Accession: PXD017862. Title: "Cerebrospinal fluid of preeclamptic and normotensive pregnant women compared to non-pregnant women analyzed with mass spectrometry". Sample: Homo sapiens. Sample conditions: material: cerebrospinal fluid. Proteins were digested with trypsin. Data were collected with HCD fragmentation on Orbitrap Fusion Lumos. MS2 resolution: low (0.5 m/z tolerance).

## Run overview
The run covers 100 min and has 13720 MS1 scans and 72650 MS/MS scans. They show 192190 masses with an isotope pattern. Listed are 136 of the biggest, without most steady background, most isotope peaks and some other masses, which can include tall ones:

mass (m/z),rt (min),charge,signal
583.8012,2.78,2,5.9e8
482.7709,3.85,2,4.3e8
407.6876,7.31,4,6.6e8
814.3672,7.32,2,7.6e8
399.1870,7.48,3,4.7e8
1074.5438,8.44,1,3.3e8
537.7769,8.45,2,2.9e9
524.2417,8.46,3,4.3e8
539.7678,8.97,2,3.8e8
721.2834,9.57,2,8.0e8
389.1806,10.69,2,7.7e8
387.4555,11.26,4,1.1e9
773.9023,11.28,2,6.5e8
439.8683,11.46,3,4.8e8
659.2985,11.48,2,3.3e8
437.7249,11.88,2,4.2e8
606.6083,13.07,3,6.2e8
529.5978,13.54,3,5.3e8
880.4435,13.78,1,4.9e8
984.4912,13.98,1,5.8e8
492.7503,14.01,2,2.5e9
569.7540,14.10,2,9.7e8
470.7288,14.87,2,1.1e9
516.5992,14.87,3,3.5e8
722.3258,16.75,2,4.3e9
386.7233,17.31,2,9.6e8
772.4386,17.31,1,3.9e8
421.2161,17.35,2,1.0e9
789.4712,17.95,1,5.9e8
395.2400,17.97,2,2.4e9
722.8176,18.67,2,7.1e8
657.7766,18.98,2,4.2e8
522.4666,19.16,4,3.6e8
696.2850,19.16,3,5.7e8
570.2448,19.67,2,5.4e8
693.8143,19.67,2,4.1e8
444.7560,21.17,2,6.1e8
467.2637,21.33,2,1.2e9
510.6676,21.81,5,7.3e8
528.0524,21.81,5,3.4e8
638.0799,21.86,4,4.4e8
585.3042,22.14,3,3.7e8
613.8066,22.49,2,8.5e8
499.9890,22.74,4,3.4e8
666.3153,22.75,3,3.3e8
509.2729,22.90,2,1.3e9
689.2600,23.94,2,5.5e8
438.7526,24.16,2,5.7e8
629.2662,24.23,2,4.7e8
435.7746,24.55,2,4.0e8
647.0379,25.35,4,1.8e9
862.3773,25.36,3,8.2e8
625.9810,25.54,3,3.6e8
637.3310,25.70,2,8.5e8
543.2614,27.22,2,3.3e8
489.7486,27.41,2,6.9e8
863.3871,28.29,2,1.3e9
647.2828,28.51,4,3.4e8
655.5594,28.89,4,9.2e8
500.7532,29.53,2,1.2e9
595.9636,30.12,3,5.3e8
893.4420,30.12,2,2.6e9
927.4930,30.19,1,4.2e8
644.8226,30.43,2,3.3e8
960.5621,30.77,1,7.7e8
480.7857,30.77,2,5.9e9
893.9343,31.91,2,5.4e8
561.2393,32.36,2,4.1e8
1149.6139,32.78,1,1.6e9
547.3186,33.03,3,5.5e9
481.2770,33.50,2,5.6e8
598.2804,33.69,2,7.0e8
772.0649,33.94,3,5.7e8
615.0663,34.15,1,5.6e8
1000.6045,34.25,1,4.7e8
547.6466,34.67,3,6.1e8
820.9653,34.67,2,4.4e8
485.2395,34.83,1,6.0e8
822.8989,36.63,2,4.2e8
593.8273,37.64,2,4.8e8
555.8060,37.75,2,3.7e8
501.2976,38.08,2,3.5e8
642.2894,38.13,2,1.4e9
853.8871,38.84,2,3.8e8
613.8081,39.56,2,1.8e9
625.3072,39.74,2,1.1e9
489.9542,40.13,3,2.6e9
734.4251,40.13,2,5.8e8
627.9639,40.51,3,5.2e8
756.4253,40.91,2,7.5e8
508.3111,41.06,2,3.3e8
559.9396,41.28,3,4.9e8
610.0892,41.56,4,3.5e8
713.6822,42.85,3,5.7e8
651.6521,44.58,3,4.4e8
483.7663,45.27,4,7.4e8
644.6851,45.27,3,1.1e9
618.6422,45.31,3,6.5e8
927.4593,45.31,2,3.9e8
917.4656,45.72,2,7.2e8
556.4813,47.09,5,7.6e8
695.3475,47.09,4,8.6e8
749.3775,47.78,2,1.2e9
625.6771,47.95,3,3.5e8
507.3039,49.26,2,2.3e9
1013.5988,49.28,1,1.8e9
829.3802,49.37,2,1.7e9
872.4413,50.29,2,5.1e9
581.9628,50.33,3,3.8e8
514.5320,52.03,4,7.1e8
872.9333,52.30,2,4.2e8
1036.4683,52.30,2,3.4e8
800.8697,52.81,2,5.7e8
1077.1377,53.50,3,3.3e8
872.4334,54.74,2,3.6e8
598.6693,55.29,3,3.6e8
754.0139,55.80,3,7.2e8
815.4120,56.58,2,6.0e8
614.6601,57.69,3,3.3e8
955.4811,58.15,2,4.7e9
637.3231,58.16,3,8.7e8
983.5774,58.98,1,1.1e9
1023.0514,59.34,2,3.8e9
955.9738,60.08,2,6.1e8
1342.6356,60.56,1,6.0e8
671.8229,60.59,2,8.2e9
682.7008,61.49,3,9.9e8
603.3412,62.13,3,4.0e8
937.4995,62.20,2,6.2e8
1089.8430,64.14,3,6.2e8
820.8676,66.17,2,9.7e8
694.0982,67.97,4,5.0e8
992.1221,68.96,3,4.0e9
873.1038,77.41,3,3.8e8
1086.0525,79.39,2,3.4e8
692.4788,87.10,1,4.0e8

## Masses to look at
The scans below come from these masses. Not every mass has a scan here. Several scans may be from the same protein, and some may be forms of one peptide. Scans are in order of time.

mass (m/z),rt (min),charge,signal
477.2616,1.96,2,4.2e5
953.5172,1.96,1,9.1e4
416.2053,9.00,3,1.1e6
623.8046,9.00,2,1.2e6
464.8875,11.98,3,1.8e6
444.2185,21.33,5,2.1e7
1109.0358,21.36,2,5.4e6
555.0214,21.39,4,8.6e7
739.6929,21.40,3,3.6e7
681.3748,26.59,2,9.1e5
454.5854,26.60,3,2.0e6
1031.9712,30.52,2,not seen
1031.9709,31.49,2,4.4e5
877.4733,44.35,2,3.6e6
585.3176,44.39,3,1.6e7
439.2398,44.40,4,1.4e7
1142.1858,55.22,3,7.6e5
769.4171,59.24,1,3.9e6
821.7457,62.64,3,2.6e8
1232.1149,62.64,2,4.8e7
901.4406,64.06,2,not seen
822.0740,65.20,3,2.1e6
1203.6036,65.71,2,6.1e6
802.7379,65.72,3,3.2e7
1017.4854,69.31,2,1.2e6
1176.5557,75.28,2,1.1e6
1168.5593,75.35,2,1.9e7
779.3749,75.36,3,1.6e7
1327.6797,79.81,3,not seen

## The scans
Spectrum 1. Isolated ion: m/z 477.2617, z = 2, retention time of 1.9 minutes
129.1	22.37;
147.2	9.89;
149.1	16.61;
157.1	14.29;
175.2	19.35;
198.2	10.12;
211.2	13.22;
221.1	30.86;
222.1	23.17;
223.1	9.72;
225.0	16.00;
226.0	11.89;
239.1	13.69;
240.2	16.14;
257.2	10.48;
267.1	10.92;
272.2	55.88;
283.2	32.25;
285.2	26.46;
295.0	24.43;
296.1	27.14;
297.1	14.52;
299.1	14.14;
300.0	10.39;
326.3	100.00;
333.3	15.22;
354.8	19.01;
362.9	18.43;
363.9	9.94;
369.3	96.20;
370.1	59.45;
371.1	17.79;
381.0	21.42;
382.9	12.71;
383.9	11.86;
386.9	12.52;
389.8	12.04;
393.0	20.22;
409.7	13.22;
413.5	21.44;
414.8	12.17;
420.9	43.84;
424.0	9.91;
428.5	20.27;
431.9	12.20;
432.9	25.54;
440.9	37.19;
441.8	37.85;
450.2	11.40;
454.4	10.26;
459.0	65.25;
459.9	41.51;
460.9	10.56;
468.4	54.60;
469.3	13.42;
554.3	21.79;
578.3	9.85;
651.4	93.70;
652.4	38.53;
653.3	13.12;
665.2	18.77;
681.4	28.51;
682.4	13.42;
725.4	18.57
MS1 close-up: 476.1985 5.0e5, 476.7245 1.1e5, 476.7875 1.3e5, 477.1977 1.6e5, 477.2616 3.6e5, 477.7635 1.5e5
Peak annotations:
326.3	y_6^2
369.3	y_3
651.4	y_6
272.2	y_2
468.4	parent-H2O^2
652.4	y_6 iso1
441.8	y_9^2
285.2	b_4-H2O
129.1	b_2
554.3	y_5
175.2	y_1
157.1	y_1-H2O
198.2	b_3-H2O
Top candidate: AGSSPGKPPR
How sure: 0.99
Source protein: Cystatin-C (CST3, P01034)

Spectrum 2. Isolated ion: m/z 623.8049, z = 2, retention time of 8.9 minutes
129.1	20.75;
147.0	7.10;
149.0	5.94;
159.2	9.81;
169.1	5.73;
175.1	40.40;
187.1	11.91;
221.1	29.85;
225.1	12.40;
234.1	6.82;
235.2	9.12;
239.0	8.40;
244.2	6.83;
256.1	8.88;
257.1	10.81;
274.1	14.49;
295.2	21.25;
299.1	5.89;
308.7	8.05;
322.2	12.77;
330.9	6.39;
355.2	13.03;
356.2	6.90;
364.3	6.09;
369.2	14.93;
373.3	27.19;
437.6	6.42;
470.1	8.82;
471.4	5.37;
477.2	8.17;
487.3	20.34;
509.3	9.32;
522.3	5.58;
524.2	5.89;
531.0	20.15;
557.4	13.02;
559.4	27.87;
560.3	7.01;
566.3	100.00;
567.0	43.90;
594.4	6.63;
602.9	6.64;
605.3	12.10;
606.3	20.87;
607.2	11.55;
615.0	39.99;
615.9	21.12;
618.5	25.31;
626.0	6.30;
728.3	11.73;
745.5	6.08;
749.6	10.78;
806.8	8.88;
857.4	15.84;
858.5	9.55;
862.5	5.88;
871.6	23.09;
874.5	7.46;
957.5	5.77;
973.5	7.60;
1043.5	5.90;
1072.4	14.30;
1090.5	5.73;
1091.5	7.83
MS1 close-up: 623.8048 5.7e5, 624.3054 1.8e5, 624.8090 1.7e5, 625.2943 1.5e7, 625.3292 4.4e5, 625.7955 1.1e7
Peak annotations:
566.3	y_10^2
175.1	y_1
615.0	parent-H2O^2
373.3	b_4 or y_6^2
487.3	y_4
531.0	y_9^2
857.4	y_7-NH3
274.1	b_3
1072.4	b_10
355.2	b_4-H2O
557.4	y_10-H2O^2
187.1	b_2
728.3	y_6-NH3
257.1	b_3-NH3
159.2	a_2
858.5	y_7-NH3 iso1
256.1	b_3-H2O
308.7	y_5^2
973.5	y_8
874.5	y_7
364.3	y_6-H2O^2
745.5	y_6
1043.5	y_9-NH3
169.1	b_2-H2O
Top candidate: DASVEEEGVRR
How sure: 0.99
Source protein: Cystatin-C (CST3, P01034)

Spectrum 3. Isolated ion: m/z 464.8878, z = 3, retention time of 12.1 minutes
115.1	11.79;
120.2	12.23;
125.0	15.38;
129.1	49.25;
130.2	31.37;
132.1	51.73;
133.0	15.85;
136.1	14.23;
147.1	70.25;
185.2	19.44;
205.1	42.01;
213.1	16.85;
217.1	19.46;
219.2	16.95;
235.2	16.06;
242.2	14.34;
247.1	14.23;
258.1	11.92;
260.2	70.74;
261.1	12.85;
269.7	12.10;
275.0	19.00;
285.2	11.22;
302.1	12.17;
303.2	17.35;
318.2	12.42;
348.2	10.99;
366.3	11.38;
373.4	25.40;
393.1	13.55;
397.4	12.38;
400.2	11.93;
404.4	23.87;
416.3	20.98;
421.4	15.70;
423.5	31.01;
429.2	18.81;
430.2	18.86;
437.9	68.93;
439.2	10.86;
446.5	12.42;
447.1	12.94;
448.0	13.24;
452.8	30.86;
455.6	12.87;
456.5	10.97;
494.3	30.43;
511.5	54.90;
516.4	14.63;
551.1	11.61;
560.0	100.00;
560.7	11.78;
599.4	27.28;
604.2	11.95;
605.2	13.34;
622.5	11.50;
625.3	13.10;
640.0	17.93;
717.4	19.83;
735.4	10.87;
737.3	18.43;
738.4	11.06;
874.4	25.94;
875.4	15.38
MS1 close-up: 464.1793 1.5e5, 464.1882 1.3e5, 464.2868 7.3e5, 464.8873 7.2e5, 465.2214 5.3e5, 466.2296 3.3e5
Peak annotations:
560.0	y_9^2
260.2	y_2
147.1	y_1
437.9	y_7^2
511.5	y_8^2
129.1	y_1-H2O
494.3	y_4
874.4	y_7
275.0	b_2
737.3	y_6
640.0	y_10^2
875.4	y_7 iso1
247.1	a_2
397.4	y_3
120.2	Imm-F
738.4	y_6 iso1
Top candidate: NC[Carbamidomethyl]PFHDQPHLK
How sure: 0.99
Source protein: Cystatin-C (CST3, P01034)

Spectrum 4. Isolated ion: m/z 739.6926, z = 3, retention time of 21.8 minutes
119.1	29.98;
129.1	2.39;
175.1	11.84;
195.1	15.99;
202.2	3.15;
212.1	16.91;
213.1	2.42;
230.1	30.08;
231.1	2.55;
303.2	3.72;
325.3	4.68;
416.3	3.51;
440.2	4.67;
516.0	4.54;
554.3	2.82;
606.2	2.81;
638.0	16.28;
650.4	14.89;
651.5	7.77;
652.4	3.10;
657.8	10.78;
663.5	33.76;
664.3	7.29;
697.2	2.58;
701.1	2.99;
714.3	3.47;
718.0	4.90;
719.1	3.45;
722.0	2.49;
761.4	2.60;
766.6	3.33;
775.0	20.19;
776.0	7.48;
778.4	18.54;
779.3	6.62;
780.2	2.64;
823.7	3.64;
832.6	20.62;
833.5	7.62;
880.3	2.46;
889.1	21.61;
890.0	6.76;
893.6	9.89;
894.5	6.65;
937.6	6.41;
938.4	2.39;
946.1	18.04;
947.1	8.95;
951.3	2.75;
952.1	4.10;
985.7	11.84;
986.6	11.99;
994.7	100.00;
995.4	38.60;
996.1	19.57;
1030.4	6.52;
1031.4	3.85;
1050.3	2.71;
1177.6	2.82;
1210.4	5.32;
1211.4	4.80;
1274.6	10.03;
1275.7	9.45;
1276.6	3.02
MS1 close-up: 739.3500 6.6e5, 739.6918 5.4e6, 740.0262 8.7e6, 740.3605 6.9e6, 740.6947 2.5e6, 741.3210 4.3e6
Peak annotations:
994.7	y_16^2
663.5	y_16^3
230.1	b_2
889.1	y_14^2
832.6	y_13^2
775.0	y_12^2
778.4	y_6
946.1	y_15^2
212.1	b_2-H2O
638.0	y_10^2
650.4	y_5
175.1	y_1
985.7	y_16-H2O^2
1274.6	y_10
893.6	y_7
1275.7	y_10 iso1
651.5	y_5 iso1
894.5	y_7 iso1
779.3	y_6 iso1
1030.4	y_8
718.0	y_11^2
516.0	y_8^2
1031.4	y_8 iso1
303.2	y_2
416.3	y_3
202.2	a_2
554.3	b_5
1177.6	y_9
761.4	y_6-NH3
Top candidate: TQPNLDNC[Carbamidomethyl]PFHDQPHLKR
How sure: 0.99
Source protein: Cystatin-C (CST3, P01034)

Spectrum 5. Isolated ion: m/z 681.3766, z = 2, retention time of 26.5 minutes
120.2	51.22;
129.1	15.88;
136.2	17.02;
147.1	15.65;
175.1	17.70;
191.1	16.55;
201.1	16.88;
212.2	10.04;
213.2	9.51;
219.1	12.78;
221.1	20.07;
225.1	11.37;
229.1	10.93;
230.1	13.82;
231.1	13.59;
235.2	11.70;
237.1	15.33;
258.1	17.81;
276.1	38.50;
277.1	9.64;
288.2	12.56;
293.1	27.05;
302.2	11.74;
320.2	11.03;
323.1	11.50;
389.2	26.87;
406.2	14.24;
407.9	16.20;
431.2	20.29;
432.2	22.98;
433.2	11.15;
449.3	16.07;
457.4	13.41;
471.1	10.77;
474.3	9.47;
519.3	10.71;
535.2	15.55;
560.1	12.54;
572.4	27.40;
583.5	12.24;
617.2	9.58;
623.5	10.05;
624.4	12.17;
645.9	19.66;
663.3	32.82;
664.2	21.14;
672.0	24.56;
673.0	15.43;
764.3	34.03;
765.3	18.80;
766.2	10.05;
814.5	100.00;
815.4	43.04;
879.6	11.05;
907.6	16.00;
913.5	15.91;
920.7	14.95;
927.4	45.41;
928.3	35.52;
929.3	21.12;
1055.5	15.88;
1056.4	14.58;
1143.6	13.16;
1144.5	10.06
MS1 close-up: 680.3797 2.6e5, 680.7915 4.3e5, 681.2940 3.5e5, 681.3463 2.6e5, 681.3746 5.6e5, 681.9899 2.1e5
Peak annotations:
814.5	y_7
120.2	Imm-F
815.4	y_7 iso1
572.4	y_10^2 or y_5-NH3
431.2	b_4-H2O
645.9	y_11^2
175.1	y_1
201.1	b_2-H2O
191.1	a_2
407.9	y_7^2
449.3	b_4
913.5	y_8
457.4	y_8^2 or y_4-NH3
1143.6	y_10
219.1	b_2
302.2	b_3-H2O
320.2	b_3
1144.5	y_10 iso1
474.3	y_4
Top candidate: AFTEVPKDVTVR
How sure: 0.99
Source protein: V-set and transmembrane domain-containing protein 2B (VSTM2B, A6NLU5)

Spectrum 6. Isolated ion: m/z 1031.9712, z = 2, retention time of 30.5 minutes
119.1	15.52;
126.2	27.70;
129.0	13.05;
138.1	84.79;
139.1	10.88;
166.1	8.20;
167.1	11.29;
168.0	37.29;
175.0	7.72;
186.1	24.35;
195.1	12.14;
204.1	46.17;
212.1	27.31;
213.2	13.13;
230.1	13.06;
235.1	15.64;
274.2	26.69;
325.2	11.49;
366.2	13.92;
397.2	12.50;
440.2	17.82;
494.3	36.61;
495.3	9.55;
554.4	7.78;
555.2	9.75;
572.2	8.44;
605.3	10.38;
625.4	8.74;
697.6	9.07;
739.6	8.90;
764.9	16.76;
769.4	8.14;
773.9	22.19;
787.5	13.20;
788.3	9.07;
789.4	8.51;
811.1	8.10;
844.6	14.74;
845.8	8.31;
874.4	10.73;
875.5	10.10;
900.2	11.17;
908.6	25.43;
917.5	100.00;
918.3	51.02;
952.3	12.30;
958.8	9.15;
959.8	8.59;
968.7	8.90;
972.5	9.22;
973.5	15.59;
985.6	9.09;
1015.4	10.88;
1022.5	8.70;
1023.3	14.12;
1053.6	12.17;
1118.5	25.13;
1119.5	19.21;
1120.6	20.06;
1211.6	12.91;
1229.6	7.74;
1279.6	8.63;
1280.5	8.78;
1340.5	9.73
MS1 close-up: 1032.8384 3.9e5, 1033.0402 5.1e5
Relative to scan 4, this peptide measures about 154.13 Da lighter. The peaks in common include that scan's b_2. Moved by the same mass, divided by the ion's charge: that scan's y_12^2 to 697.6 (y_11^2 here), y_16^2 to 917.5 (y_15^2 here).
Peak annotations:
917.5	y_15^2
494.3	y_4
212.1	b_2-H2O
230.1	b_2
397.2	y_3
605.3	y_5-H2O
555.2	b_5
495.3	y_4 iso1
697.6	y_11^2
1022.5	y_8
1279.6	y_10
Top candidate: TQPN[Deamidated]LDNC[Carbamidomethyl]PFHDQ[Deamidated]PHLK
How sure: 0.60
Not ruled out: TQPNLDN[Deamidated]C[Carbamidomethyl]PFHDQ[Deamidated]PHLK - 0.35
The site of the modification is ambiguous.
Source protein: Cystatin-C (CST3, P01034)

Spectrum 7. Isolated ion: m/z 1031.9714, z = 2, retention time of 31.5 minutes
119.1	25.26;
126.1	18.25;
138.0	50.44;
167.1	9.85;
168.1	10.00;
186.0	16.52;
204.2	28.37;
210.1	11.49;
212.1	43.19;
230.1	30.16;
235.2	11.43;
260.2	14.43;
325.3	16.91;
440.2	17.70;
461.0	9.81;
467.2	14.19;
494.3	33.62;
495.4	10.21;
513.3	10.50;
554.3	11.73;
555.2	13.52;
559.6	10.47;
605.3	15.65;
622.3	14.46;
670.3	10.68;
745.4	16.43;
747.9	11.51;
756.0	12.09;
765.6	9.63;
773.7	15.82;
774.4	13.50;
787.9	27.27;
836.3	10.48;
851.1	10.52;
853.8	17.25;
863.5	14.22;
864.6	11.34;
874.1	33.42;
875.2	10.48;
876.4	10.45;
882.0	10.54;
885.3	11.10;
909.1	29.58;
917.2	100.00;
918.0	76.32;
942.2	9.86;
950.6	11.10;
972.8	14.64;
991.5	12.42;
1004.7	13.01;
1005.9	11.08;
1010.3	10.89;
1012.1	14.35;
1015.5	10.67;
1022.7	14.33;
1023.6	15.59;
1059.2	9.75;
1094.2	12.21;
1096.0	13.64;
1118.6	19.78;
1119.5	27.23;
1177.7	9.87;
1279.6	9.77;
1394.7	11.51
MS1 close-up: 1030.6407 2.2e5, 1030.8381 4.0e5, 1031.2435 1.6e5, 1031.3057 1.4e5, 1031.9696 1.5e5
Relative to scan 4, this peptide measures about 154.13 Da lighter. The peaks in common include that scan's b_2 and b_5. Shifted by that mass, divided by the ion's charge: that scan's y_16^2 to 917.2 (y_15^2 here).
Peak annotations:
917.2	y_15^2
212.1	b_2-H2O
494.3	y_4
230.1	b_2
1119.5	y_9
605.3	y_5-H2O
260.2	y_2
554.3	b_5
1394.7	y_11
495.4	y_4 iso1
1279.6	y_10
Top candidate: TQPNLDN[Deamidated]C[Carbamidomethyl]PFHDQ[Deamidated]PHLK
How sure: 0.50
Not ruled out: TQPN[Deamidated]LDNC[Carbamidomethyl]PFHDQ[Deamidated]PHLK - 0.20; TQPN[Deamidated]LDN[Deamidated]C[Carbamidomethyl]PFHDQPHLK - 0.10; TQPNLDN[Deamidated]C[Carbamidomethyl]PFHDQPHLK selected as M+1 - 0.05
Source protein: Cystatin-C (CST3, P01034)

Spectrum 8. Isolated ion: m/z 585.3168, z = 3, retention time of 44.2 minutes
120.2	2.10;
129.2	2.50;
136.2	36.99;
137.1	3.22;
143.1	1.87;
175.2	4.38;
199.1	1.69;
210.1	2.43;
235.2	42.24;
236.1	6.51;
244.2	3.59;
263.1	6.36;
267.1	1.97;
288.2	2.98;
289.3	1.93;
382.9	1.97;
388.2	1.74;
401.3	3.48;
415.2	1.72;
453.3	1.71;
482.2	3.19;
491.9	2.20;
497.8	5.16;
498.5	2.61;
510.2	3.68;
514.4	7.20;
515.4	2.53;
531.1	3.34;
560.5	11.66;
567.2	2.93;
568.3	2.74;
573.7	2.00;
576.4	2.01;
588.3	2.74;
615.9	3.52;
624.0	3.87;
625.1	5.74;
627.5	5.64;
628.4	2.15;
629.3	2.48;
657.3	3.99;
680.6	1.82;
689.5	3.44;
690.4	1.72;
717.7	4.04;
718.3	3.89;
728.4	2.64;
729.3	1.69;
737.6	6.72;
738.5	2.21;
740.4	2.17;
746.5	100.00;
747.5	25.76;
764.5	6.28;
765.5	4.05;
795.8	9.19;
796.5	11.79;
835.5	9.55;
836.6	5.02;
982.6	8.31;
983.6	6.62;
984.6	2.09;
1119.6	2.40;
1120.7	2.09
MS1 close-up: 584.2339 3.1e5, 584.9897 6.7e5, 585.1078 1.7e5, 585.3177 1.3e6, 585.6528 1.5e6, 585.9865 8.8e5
Peak annotations:
746.5	y_13^2 or y_6-H2O
235.2	a_2
136.2	Imm-Y
560.5	y_9^2
835.5	y_7
795.8	y_14^2
982.6	y_8
514.4	y_4
983.6	y_8 iso1
263.1	b_2
764.5	y_6
625.1	y_10^2
627.5	y_5
836.6	y_7 iso1
175.2	y_1
765.5	y_6 iso1
401.3	y_3
689.5	y_11^2
288.2	y_2
515.4	y_4 iso1
1119.6	y_9
628.4	y_5 iso1
120.2	Imm-F
1120.7	y_9 iso1
Top candidate: YVGGQ[Deamidated]EHFAHLLILR
How sure: 0.90
Source protein: Alpha-1-acid glycoprotein 1 (ORM1, P02763)

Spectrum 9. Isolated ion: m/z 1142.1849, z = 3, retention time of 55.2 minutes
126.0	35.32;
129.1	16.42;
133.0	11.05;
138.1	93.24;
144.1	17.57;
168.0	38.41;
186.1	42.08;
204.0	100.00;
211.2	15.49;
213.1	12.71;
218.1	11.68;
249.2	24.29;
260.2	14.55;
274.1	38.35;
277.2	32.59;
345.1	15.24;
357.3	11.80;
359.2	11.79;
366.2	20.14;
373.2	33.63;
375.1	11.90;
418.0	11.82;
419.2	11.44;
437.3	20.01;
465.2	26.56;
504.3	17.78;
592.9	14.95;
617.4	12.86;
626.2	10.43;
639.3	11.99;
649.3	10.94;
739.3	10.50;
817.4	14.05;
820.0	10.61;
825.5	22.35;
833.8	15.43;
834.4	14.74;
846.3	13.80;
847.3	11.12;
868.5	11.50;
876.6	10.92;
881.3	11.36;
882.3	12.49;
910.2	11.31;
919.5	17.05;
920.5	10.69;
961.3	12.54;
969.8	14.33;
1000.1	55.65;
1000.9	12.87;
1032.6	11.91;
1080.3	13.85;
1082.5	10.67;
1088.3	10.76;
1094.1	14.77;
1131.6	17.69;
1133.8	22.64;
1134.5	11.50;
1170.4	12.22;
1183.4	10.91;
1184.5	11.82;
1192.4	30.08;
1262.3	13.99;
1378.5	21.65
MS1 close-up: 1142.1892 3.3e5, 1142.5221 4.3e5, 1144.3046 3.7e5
Peak annotations:
1000.1	y_19^2
274.1	y_5^2
277.2	b_2
1192.4	y_23^2
249.2	a_2
1378.5	y_26^2
1131.6	y_11
919.5	y_9
129.1	y_1-H2O
1032.6	y_10
218.1	y_2
881.3	b_7
920.5	y_9 iso1
Top candidate: IYMTC[Carbamidomethyl]PDC[Carbamidomethyl]PSSIPTDSSN[Deamidated]HQVLEAATESLAK selected as M+1
How sure: 0.65
Not ruled out: IYMTC[Carbamidomethyl]PDC[Carbamidomethyl]PSSIPTDSSNHQ[Deamidated]VLEAATESLAK selected as M+1 - 0.25
Source protein: Fetuin-B (FETUB, Q9UGM5)

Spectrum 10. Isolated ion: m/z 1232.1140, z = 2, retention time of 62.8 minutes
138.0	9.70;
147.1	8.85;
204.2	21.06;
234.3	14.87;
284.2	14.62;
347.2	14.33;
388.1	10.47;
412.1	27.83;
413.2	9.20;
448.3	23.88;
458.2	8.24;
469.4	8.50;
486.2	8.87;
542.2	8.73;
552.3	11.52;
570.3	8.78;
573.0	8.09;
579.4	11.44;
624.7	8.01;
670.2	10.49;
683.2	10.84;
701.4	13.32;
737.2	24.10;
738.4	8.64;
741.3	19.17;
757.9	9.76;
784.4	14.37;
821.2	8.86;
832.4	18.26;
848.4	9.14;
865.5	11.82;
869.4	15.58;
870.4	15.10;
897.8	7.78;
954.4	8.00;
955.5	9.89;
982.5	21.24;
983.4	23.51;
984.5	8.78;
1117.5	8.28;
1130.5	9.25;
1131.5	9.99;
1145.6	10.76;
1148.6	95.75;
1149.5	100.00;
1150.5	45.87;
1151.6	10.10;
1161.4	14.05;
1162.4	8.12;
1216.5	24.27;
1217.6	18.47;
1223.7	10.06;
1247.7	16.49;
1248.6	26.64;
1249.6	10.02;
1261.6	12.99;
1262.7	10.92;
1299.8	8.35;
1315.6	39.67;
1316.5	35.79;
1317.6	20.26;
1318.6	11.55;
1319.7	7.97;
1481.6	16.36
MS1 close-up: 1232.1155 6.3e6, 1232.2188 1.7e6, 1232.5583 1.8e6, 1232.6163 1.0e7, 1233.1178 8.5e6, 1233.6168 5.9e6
Peak annotations:
1148.6	y_10
1315.6	b_11
1316.5	b_11 iso1
1216.5	b_10
737.2	y_7
448.3	y_4
982.5	b_8
741.3	b_6
1217.6	b_10 iso1
1247.7	y_11
1481.6	y_13
869.4	b_7
234.3	y_2
347.2	y_3 or b_3
865.5	y_8
579.4	y_5
1145.6	b_9
1131.5	y_10-NH3
1130.5	y_10-H2O
848.4	y_8-NH3
147.1	y_1
738.4	y_7 iso1
1117.5	a_9
954.4	a_8
Top candidate: KAFC[Carbamidomethyl]SFQIYAVPWQGTMTLSK
How sure: 0.99
Source protein: Cystatin-C (CST3, P01034)

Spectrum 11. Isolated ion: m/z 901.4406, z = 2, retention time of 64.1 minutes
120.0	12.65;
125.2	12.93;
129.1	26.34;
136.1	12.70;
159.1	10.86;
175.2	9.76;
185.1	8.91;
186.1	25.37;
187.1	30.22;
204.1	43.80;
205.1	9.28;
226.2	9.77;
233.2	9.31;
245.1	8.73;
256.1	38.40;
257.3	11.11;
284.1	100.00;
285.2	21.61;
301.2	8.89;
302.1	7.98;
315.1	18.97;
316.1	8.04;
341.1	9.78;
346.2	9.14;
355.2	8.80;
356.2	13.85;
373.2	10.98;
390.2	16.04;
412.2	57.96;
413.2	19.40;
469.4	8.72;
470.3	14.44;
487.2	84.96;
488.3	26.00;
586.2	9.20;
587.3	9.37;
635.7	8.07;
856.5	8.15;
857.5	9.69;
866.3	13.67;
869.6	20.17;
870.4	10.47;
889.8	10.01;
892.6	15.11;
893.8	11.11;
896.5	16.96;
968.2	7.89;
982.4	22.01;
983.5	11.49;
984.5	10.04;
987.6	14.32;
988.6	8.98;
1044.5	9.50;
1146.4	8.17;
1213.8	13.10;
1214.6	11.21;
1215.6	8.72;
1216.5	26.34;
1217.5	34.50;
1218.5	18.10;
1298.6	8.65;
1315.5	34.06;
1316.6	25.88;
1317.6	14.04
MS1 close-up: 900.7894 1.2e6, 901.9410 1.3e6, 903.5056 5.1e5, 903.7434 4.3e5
Compared with scan 10, the neutral mass is about 661.35 Da lighter. The peaks in common include that scan's b_8, b_10 and b_11. Moved by the same mass: that scan's y_8 to 204.1 (y_2 here), y_10 to 487.2 (y_4 here), y_11 to 586.2 (y_5 here).
Peak annotations:
487.2	y_4
204.1	y_2
1315.5	b_11
1216.5	b_10
488.3	y_4 iso1
1316.6	b_11 iso1
186.1	y_2-H2O
982.4	b_8
390.2	y_3
892.6	parent-H2O^2
136.1	Imm-Y
120.0	Imm-F
983.5	b_8 iso1
159.1	Imm-W
1044.5	y_9-NH3
586.2	y_5
1298.6	b_11-NH3
Top candidate: KAFC[Carbamidomethyl]SFQIYAVPWQG
How sure: 0.90
Source protein: Cystatin-C (CST3, P01034)

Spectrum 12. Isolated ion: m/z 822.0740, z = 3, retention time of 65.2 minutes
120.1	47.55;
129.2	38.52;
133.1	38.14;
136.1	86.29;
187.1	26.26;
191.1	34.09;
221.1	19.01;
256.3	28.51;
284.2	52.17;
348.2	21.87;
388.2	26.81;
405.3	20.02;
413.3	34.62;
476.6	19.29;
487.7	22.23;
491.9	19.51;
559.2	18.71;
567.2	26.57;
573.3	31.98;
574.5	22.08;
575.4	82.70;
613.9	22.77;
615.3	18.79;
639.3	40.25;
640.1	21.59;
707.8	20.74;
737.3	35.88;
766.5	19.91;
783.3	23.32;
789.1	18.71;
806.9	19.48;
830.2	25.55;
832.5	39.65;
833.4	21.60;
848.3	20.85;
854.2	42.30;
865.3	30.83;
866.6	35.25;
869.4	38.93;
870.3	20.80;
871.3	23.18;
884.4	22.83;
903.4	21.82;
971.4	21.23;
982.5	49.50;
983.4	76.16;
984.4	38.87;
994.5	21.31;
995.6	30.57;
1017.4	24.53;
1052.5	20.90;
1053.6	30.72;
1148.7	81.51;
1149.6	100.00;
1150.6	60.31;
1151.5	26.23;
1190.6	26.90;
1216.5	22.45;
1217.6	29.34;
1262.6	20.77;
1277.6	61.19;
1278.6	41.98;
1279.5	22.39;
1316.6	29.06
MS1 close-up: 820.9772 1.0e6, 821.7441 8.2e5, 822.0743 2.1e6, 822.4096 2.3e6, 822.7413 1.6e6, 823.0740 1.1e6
Relative to scan 10, this peptide measures about 0.99 Da heavier. Shared peaks include that scan's b_7, b_8, b_10 and y_7.
Peak annotations:
1149.6	y_10
136.1	Imm-Y
575.4	y_10^2
1150.6	y_10 iso1
982.5	b_8
120.1	Imm-F
869.4	b_7
129.2	y_1-H2O
737.3	y_7
866.6	y_8
573.3	b_9^2
1216.5	b_10
1052.5	y_9
870.3	b_7 iso1
491.9	b_8^2
Top candidate: KAFC[Carbamidomethyl]SFQIYAVPWQ[Deamidated]GTMTLSK
How sure: 0.80
Source protein: Cystatin-C (CST3, P01034), if the peptide is right

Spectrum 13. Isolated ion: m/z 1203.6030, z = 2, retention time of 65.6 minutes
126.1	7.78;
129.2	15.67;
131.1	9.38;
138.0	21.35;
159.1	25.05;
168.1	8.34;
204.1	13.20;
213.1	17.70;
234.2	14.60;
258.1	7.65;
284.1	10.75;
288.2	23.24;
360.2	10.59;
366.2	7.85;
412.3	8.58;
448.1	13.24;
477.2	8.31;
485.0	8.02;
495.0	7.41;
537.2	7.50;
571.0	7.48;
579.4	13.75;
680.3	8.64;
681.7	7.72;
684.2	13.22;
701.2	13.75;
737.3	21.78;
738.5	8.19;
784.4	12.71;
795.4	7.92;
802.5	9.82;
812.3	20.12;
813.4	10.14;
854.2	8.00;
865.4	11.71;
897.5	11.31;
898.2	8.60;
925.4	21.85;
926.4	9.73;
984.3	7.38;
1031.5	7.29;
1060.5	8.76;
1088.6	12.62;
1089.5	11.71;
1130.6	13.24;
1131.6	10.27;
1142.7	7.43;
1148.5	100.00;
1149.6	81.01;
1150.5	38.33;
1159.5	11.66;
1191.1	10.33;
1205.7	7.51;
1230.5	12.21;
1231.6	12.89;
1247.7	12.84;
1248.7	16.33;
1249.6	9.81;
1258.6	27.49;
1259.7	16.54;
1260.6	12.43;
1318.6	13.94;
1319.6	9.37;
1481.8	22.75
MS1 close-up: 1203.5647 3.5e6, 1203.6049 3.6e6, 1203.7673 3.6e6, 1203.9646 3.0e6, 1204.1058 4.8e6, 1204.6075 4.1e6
Relative to scan 10, this peptide measures about 57.02 Da lighter. The peaks in common include that scan's y_2, y_4, y_5, y_7, y_8, y_10, y_11 and y_13. Moved by the same mass: that scan's b_6 to 684.2, b_7 to 812.3, b_8 to 925.4, b_9 to 1088.6, b_10 to 1159.5.
Peak annotations:
1148.5	y_10
1149.6	y_10 iso1
1258.6	b_11
159.1	Imm-W
1481.8	y_13
925.4	b_8
737.3	y_7
812.3	b_7
1259.7	b_11 iso1
234.2	y_2
1318.6	y_12
579.4	y_5
448.1	y_4
684.2	b_6
1247.7	y_11
784.4	a_7
1088.6	b_9
1230.5	y_11-NH3 or a_11
865.4	y_8
1159.5	b_10
897.5	a_8
813.4	b_7 iso1
926.4	b_8 iso1
1319.6	y_12 iso1
1060.5	a_9
680.3	y_6
795.4	b_7-NH3
537.2	b_5
1142.7	b_10-NH3
Top candidate: KAFCSFQIYAVPWQGTMTLSK
How sure: 0.99
Source protein: Cystatin-C (CST3, P01034)

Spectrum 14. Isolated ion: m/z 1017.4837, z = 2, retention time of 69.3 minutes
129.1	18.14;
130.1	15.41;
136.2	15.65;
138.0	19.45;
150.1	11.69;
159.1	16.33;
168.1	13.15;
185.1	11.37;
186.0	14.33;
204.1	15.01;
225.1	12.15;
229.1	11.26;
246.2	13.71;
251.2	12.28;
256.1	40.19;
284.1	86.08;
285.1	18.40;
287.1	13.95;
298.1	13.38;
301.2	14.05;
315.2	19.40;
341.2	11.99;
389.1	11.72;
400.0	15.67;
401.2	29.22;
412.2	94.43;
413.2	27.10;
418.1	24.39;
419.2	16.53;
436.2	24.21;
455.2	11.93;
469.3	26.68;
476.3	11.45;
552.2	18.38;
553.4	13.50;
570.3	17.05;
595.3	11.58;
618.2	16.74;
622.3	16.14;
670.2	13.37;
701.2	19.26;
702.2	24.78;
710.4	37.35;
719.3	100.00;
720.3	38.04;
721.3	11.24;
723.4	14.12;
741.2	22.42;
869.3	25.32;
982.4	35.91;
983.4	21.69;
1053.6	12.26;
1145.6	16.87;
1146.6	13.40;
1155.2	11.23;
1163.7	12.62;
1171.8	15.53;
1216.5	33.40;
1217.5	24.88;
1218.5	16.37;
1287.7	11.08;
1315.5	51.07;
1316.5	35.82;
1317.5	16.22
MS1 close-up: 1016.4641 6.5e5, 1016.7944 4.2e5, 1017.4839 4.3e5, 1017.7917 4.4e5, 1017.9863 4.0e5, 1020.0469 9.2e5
Relative to scan 11, this peptide measures about 232.09 Da heavier. Recurring here: scan 11's b_8, b_10 and b_11. Moved by the same mass: that scan's y_2 to 436.2 (y_4 here), y_3 to 622.3 (y_5 here), y_4 to 719.3 (y_6 here).
Peak annotations:
719.3	y_6
1315.5	b_11
720.3	y_6 iso1
982.4	b_8
1316.5	b_11 iso1
1216.5	b_10
869.3	b_7
1217.5	b_10 iso1
418.1	y_4-H2O
436.2	y_4
741.2	b_6
983.4	b_8 iso1
1145.6	b_9
159.1	Imm-W
622.3	y_5
1146.6	b_9 iso1
251.2	y_2
150.1	y_1
Top candidate: KAFC[Carbamidomethyl]SFQIYAVPWQGTM
How sure: 0.99
Source protein: Cystatin-C (CST3, P01034)

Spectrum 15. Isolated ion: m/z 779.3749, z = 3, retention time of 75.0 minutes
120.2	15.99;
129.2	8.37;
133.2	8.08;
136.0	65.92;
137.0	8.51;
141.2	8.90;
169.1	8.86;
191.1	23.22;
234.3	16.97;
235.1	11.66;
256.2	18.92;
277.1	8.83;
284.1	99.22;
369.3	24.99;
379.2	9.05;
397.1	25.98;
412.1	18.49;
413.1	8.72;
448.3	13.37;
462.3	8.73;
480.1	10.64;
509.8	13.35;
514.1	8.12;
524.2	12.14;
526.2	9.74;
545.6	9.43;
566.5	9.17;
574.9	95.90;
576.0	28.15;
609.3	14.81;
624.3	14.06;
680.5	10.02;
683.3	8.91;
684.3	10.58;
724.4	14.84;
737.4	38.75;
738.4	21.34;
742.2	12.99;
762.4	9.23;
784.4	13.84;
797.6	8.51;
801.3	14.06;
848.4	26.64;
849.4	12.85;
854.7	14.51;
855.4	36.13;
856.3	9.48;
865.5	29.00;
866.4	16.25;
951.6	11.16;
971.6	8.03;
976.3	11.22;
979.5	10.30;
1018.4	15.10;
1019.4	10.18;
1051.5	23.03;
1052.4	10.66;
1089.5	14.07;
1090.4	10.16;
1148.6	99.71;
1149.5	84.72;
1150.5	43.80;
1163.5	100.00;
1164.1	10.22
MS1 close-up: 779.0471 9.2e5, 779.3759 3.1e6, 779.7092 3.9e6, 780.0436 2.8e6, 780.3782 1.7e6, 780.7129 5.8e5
Compared with scan 13, the neutral mass is about 70.09 Da lighter. Recurring here: that scan's y_2, y_4, y_6, y_7, y_8 and y_10. Shifted by that mass: that scan's b_7 to 742.2 (b_6 here), b_8 to 855.4 (b_7 here), b_9 to 1018.4 (b_8 here), b_10 to 1089.5 (b_9 here).
Peak annotations:
1148.6	y_10
574.9	y_10^2
1149.5	y_10 iso1
136.0	Imm-Y
737.4	y_7
855.4	b_7
865.5	y_8
848.4	y_8-NH3
369.3	y_7^2
191.1	a_2
1051.5	y_9
738.4	y_7 iso1
234.3	y_2
866.4	y_8 iso1
120.2	Imm-F
1018.4	b_8
724.4	b_6-H2O
1089.5	b_9
624.3	y_11^2
448.3	y_4
742.2	b_6
849.4	y_8-NH3 iso1
1052.4	y_9 iso1
979.5	y_17^2
1019.4	b_8 iso1
1090.4	b_9 iso1
680.5	y_6
856.3	b_7 iso1
379.2	b_3
Top candidate: AFC[Carbamidomethyl]SFQ[Deamidated]IYAVPWQGTMTLSK
How sure: 0.95
Source protein: Cystatin-C (CST3, P01034)

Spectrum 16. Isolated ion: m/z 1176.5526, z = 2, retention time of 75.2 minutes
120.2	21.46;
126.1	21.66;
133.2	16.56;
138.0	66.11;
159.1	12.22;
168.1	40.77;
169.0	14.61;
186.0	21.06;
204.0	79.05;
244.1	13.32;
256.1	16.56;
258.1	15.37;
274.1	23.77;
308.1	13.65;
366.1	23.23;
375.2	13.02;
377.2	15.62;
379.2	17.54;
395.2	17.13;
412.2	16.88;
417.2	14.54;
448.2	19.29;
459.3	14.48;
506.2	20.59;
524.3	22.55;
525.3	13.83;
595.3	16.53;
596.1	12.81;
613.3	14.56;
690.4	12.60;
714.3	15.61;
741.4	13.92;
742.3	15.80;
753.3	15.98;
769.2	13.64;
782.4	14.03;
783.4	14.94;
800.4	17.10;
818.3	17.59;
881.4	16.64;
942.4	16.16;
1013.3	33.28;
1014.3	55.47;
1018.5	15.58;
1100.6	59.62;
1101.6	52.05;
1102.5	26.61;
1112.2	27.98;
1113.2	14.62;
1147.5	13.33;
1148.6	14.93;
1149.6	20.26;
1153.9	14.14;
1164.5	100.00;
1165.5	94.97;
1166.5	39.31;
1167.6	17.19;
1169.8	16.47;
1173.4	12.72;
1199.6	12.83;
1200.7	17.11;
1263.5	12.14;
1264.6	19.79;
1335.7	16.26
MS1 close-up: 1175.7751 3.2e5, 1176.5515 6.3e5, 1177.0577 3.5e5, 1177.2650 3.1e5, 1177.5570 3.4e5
Compared with scan 15, this peptide measures about 15.99 Da heavier. Recurring here: that scan's b_3, b_6 and b_8. Moved by the same mass: that scan's y_7 to 753.3, y_8 to 881.4, y_10 to 1164.5.
Peak annotations:
1164.5	y_10
120.2	Imm-F
448.2	y_4 or b_4-H2O
379.2	b_3
881.4	y_8
595.3	y_5
753.3	y_7
742.3	b_6
714.3	a_6
1018.5	b_8
613.3	b_5
1147.5	y_10-NH3
159.1	Imm-W
1263.5	y_11
Top candidate: AFC[Carbamidomethyl]SFQ[Deamidated]IYAVPWQGTM[Oxidation]TLSK
How sure: 0.65
Not ruled out: AFC[Carbamidomethyl]SFQIYAVPWQ[Deamidated]GTM[Oxidation]TLSK - 0.25
The site of the modification is ambiguous.
Source protein: Cystatin-C (CST3, P01034)

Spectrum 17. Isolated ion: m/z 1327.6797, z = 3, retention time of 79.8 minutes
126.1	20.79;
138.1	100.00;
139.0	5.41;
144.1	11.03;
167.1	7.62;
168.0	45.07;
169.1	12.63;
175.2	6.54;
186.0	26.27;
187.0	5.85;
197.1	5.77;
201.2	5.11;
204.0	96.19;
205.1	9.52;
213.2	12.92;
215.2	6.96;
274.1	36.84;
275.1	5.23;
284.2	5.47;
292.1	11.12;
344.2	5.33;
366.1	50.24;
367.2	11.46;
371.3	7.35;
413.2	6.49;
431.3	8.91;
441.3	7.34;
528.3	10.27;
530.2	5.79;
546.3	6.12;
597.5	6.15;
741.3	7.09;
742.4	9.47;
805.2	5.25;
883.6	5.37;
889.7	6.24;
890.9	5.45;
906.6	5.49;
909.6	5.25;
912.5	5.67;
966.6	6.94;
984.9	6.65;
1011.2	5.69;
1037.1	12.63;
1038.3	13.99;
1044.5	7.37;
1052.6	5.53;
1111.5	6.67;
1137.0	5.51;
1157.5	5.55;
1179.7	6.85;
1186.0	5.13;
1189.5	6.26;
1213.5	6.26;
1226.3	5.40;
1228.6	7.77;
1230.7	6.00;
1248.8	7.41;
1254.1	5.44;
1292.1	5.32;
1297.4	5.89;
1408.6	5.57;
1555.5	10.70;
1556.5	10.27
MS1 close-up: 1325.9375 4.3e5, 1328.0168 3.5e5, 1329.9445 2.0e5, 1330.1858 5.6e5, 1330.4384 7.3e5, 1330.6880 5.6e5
Peak annotations:
213.2	b_2
1037.1	b_19^2
1555.5	y_29^2
528.3	a_5
742.4	b_7
1228.6	y_12
1044.5	y_10
441.3	b_4
175.2	y_1
1011.2	y_19^2
912.5	y_9-H2O
1157.5	y_11
284.2	a_3
Top candidate: IVVEDADEPPVFSSPTYLLEVHENAALNSVIGQVTAR selected as M+1
How sure: 0.50
Not ruled out: IVVEDADEPPVFSSPTYLLEVHEN[Deamidated]AALNSVIGQVTAR - 0.15
Either deamidation, or the instrument picked a heavier isotope.
Source protein: Cadherin-8 (CDH8, P55286), if the peptide is right

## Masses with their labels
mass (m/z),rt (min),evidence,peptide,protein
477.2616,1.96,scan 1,AGSSPGKPPR,CST3
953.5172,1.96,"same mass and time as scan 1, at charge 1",AGSSPGKPPR,CST3
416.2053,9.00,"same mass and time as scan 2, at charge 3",DASVEEEGVRR,CST3
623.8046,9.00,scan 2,DASVEEEGVRR,CST3
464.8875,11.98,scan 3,NC[Carbamidomethyl]PFHDQPHLK,CST3
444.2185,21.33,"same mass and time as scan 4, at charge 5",TQPNLDNC[Carbamidomethyl]PFHDQPHLKR,CST3
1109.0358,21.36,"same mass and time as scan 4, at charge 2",TQPNLDNC[Carbamidomethyl]PFHDQPHLKR,CST3
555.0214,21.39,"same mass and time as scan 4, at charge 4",TQPNLDNC[Carbamidomethyl]PFHDQPHLKR,CST3
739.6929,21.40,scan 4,TQPNLDNC[Carbamidomethyl]PFHDQPHLKR,CST3
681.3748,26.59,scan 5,AFTEVPKDVTVR,VSTM2B
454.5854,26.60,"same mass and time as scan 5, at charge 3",AFTEVPKDVTVR,VSTM2B
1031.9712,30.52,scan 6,TQPN[Deamidated]LDNC[Carbamidomethyl]PFHDQ[Deamidated]PHLK (site uncertain),CST3
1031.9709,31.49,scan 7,TQPNLDN[Deamidated]C[Carbamidomethyl]PFHDQ[Deamidated]PHLK (modification uncertain),CST3
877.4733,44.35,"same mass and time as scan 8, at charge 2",YVGGQ[Deamidated]EHFAHLLILR,ORM1
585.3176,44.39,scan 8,YVGGQ[Deamidated]EHFAHLLILR,ORM1
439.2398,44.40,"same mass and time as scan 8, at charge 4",YVGGQ[Deamidated]EHFAHLLILR,ORM1
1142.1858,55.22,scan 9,IYMTC[Carbamidomethyl]PDC[Carbamidomethyl]PSSIPTDSSN[Deamidated]HQVLEAATESLAK selected as M+1 (uncertain),FETUB
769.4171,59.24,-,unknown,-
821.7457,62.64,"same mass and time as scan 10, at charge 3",KAFC[Carbamidomethyl]SFQIYAVPWQGTMTLSK,CST3
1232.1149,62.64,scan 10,KAFC[Carbamidomethyl]SFQIYAVPWQGTMTLSK,CST3
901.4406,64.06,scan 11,KAFC[Carbamidomethyl]SFQIYAVPWQG,CST3
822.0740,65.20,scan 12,KAFC[Carbamidomethyl]SFQIYAVPWQ[Deamidated]GTMTLSK (uncertain),"CST3, if the peptide is right"
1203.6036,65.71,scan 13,KAFCSFQIYAVPWQGTMTLSK,CST3
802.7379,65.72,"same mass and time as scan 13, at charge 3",KAFCSFQIYAVPWQGTMTLSK,CST3
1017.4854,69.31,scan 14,KAFC[Carbamidomethyl]SFQIYAVPWQGTM,CST3
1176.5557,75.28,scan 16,AFC[Carbamidomethyl]SFQ[Deamidated]IYAVPWQGTM[Oxidation]TLSK (site uncertain),CST3
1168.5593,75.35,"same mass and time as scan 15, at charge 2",AFC[Carbamidomethyl]SFQ[Deamidated]IYAVPWQGTMTLSK,CST3
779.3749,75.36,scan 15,AFC[Carbamidomethyl]SFQ[Deamidated]IYAVPWQGTMTLSK,CST3
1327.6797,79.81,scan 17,IVVEDADEPPVFSSPTYLLEVHENAALNSVIGQVTAR selected as M+1 (only a guess),"CDH8, if the peptide is right"

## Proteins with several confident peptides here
- Scans 1, 2, 3, 4, 6, 7, 10, 11, 13, 14, 15 and 16: 9 peptides of Cystatin-C (CST3, P01034). These scans cover residues 25-34, 41-51 and 102-140 of its 146 residues. Scan 12 may belong here too.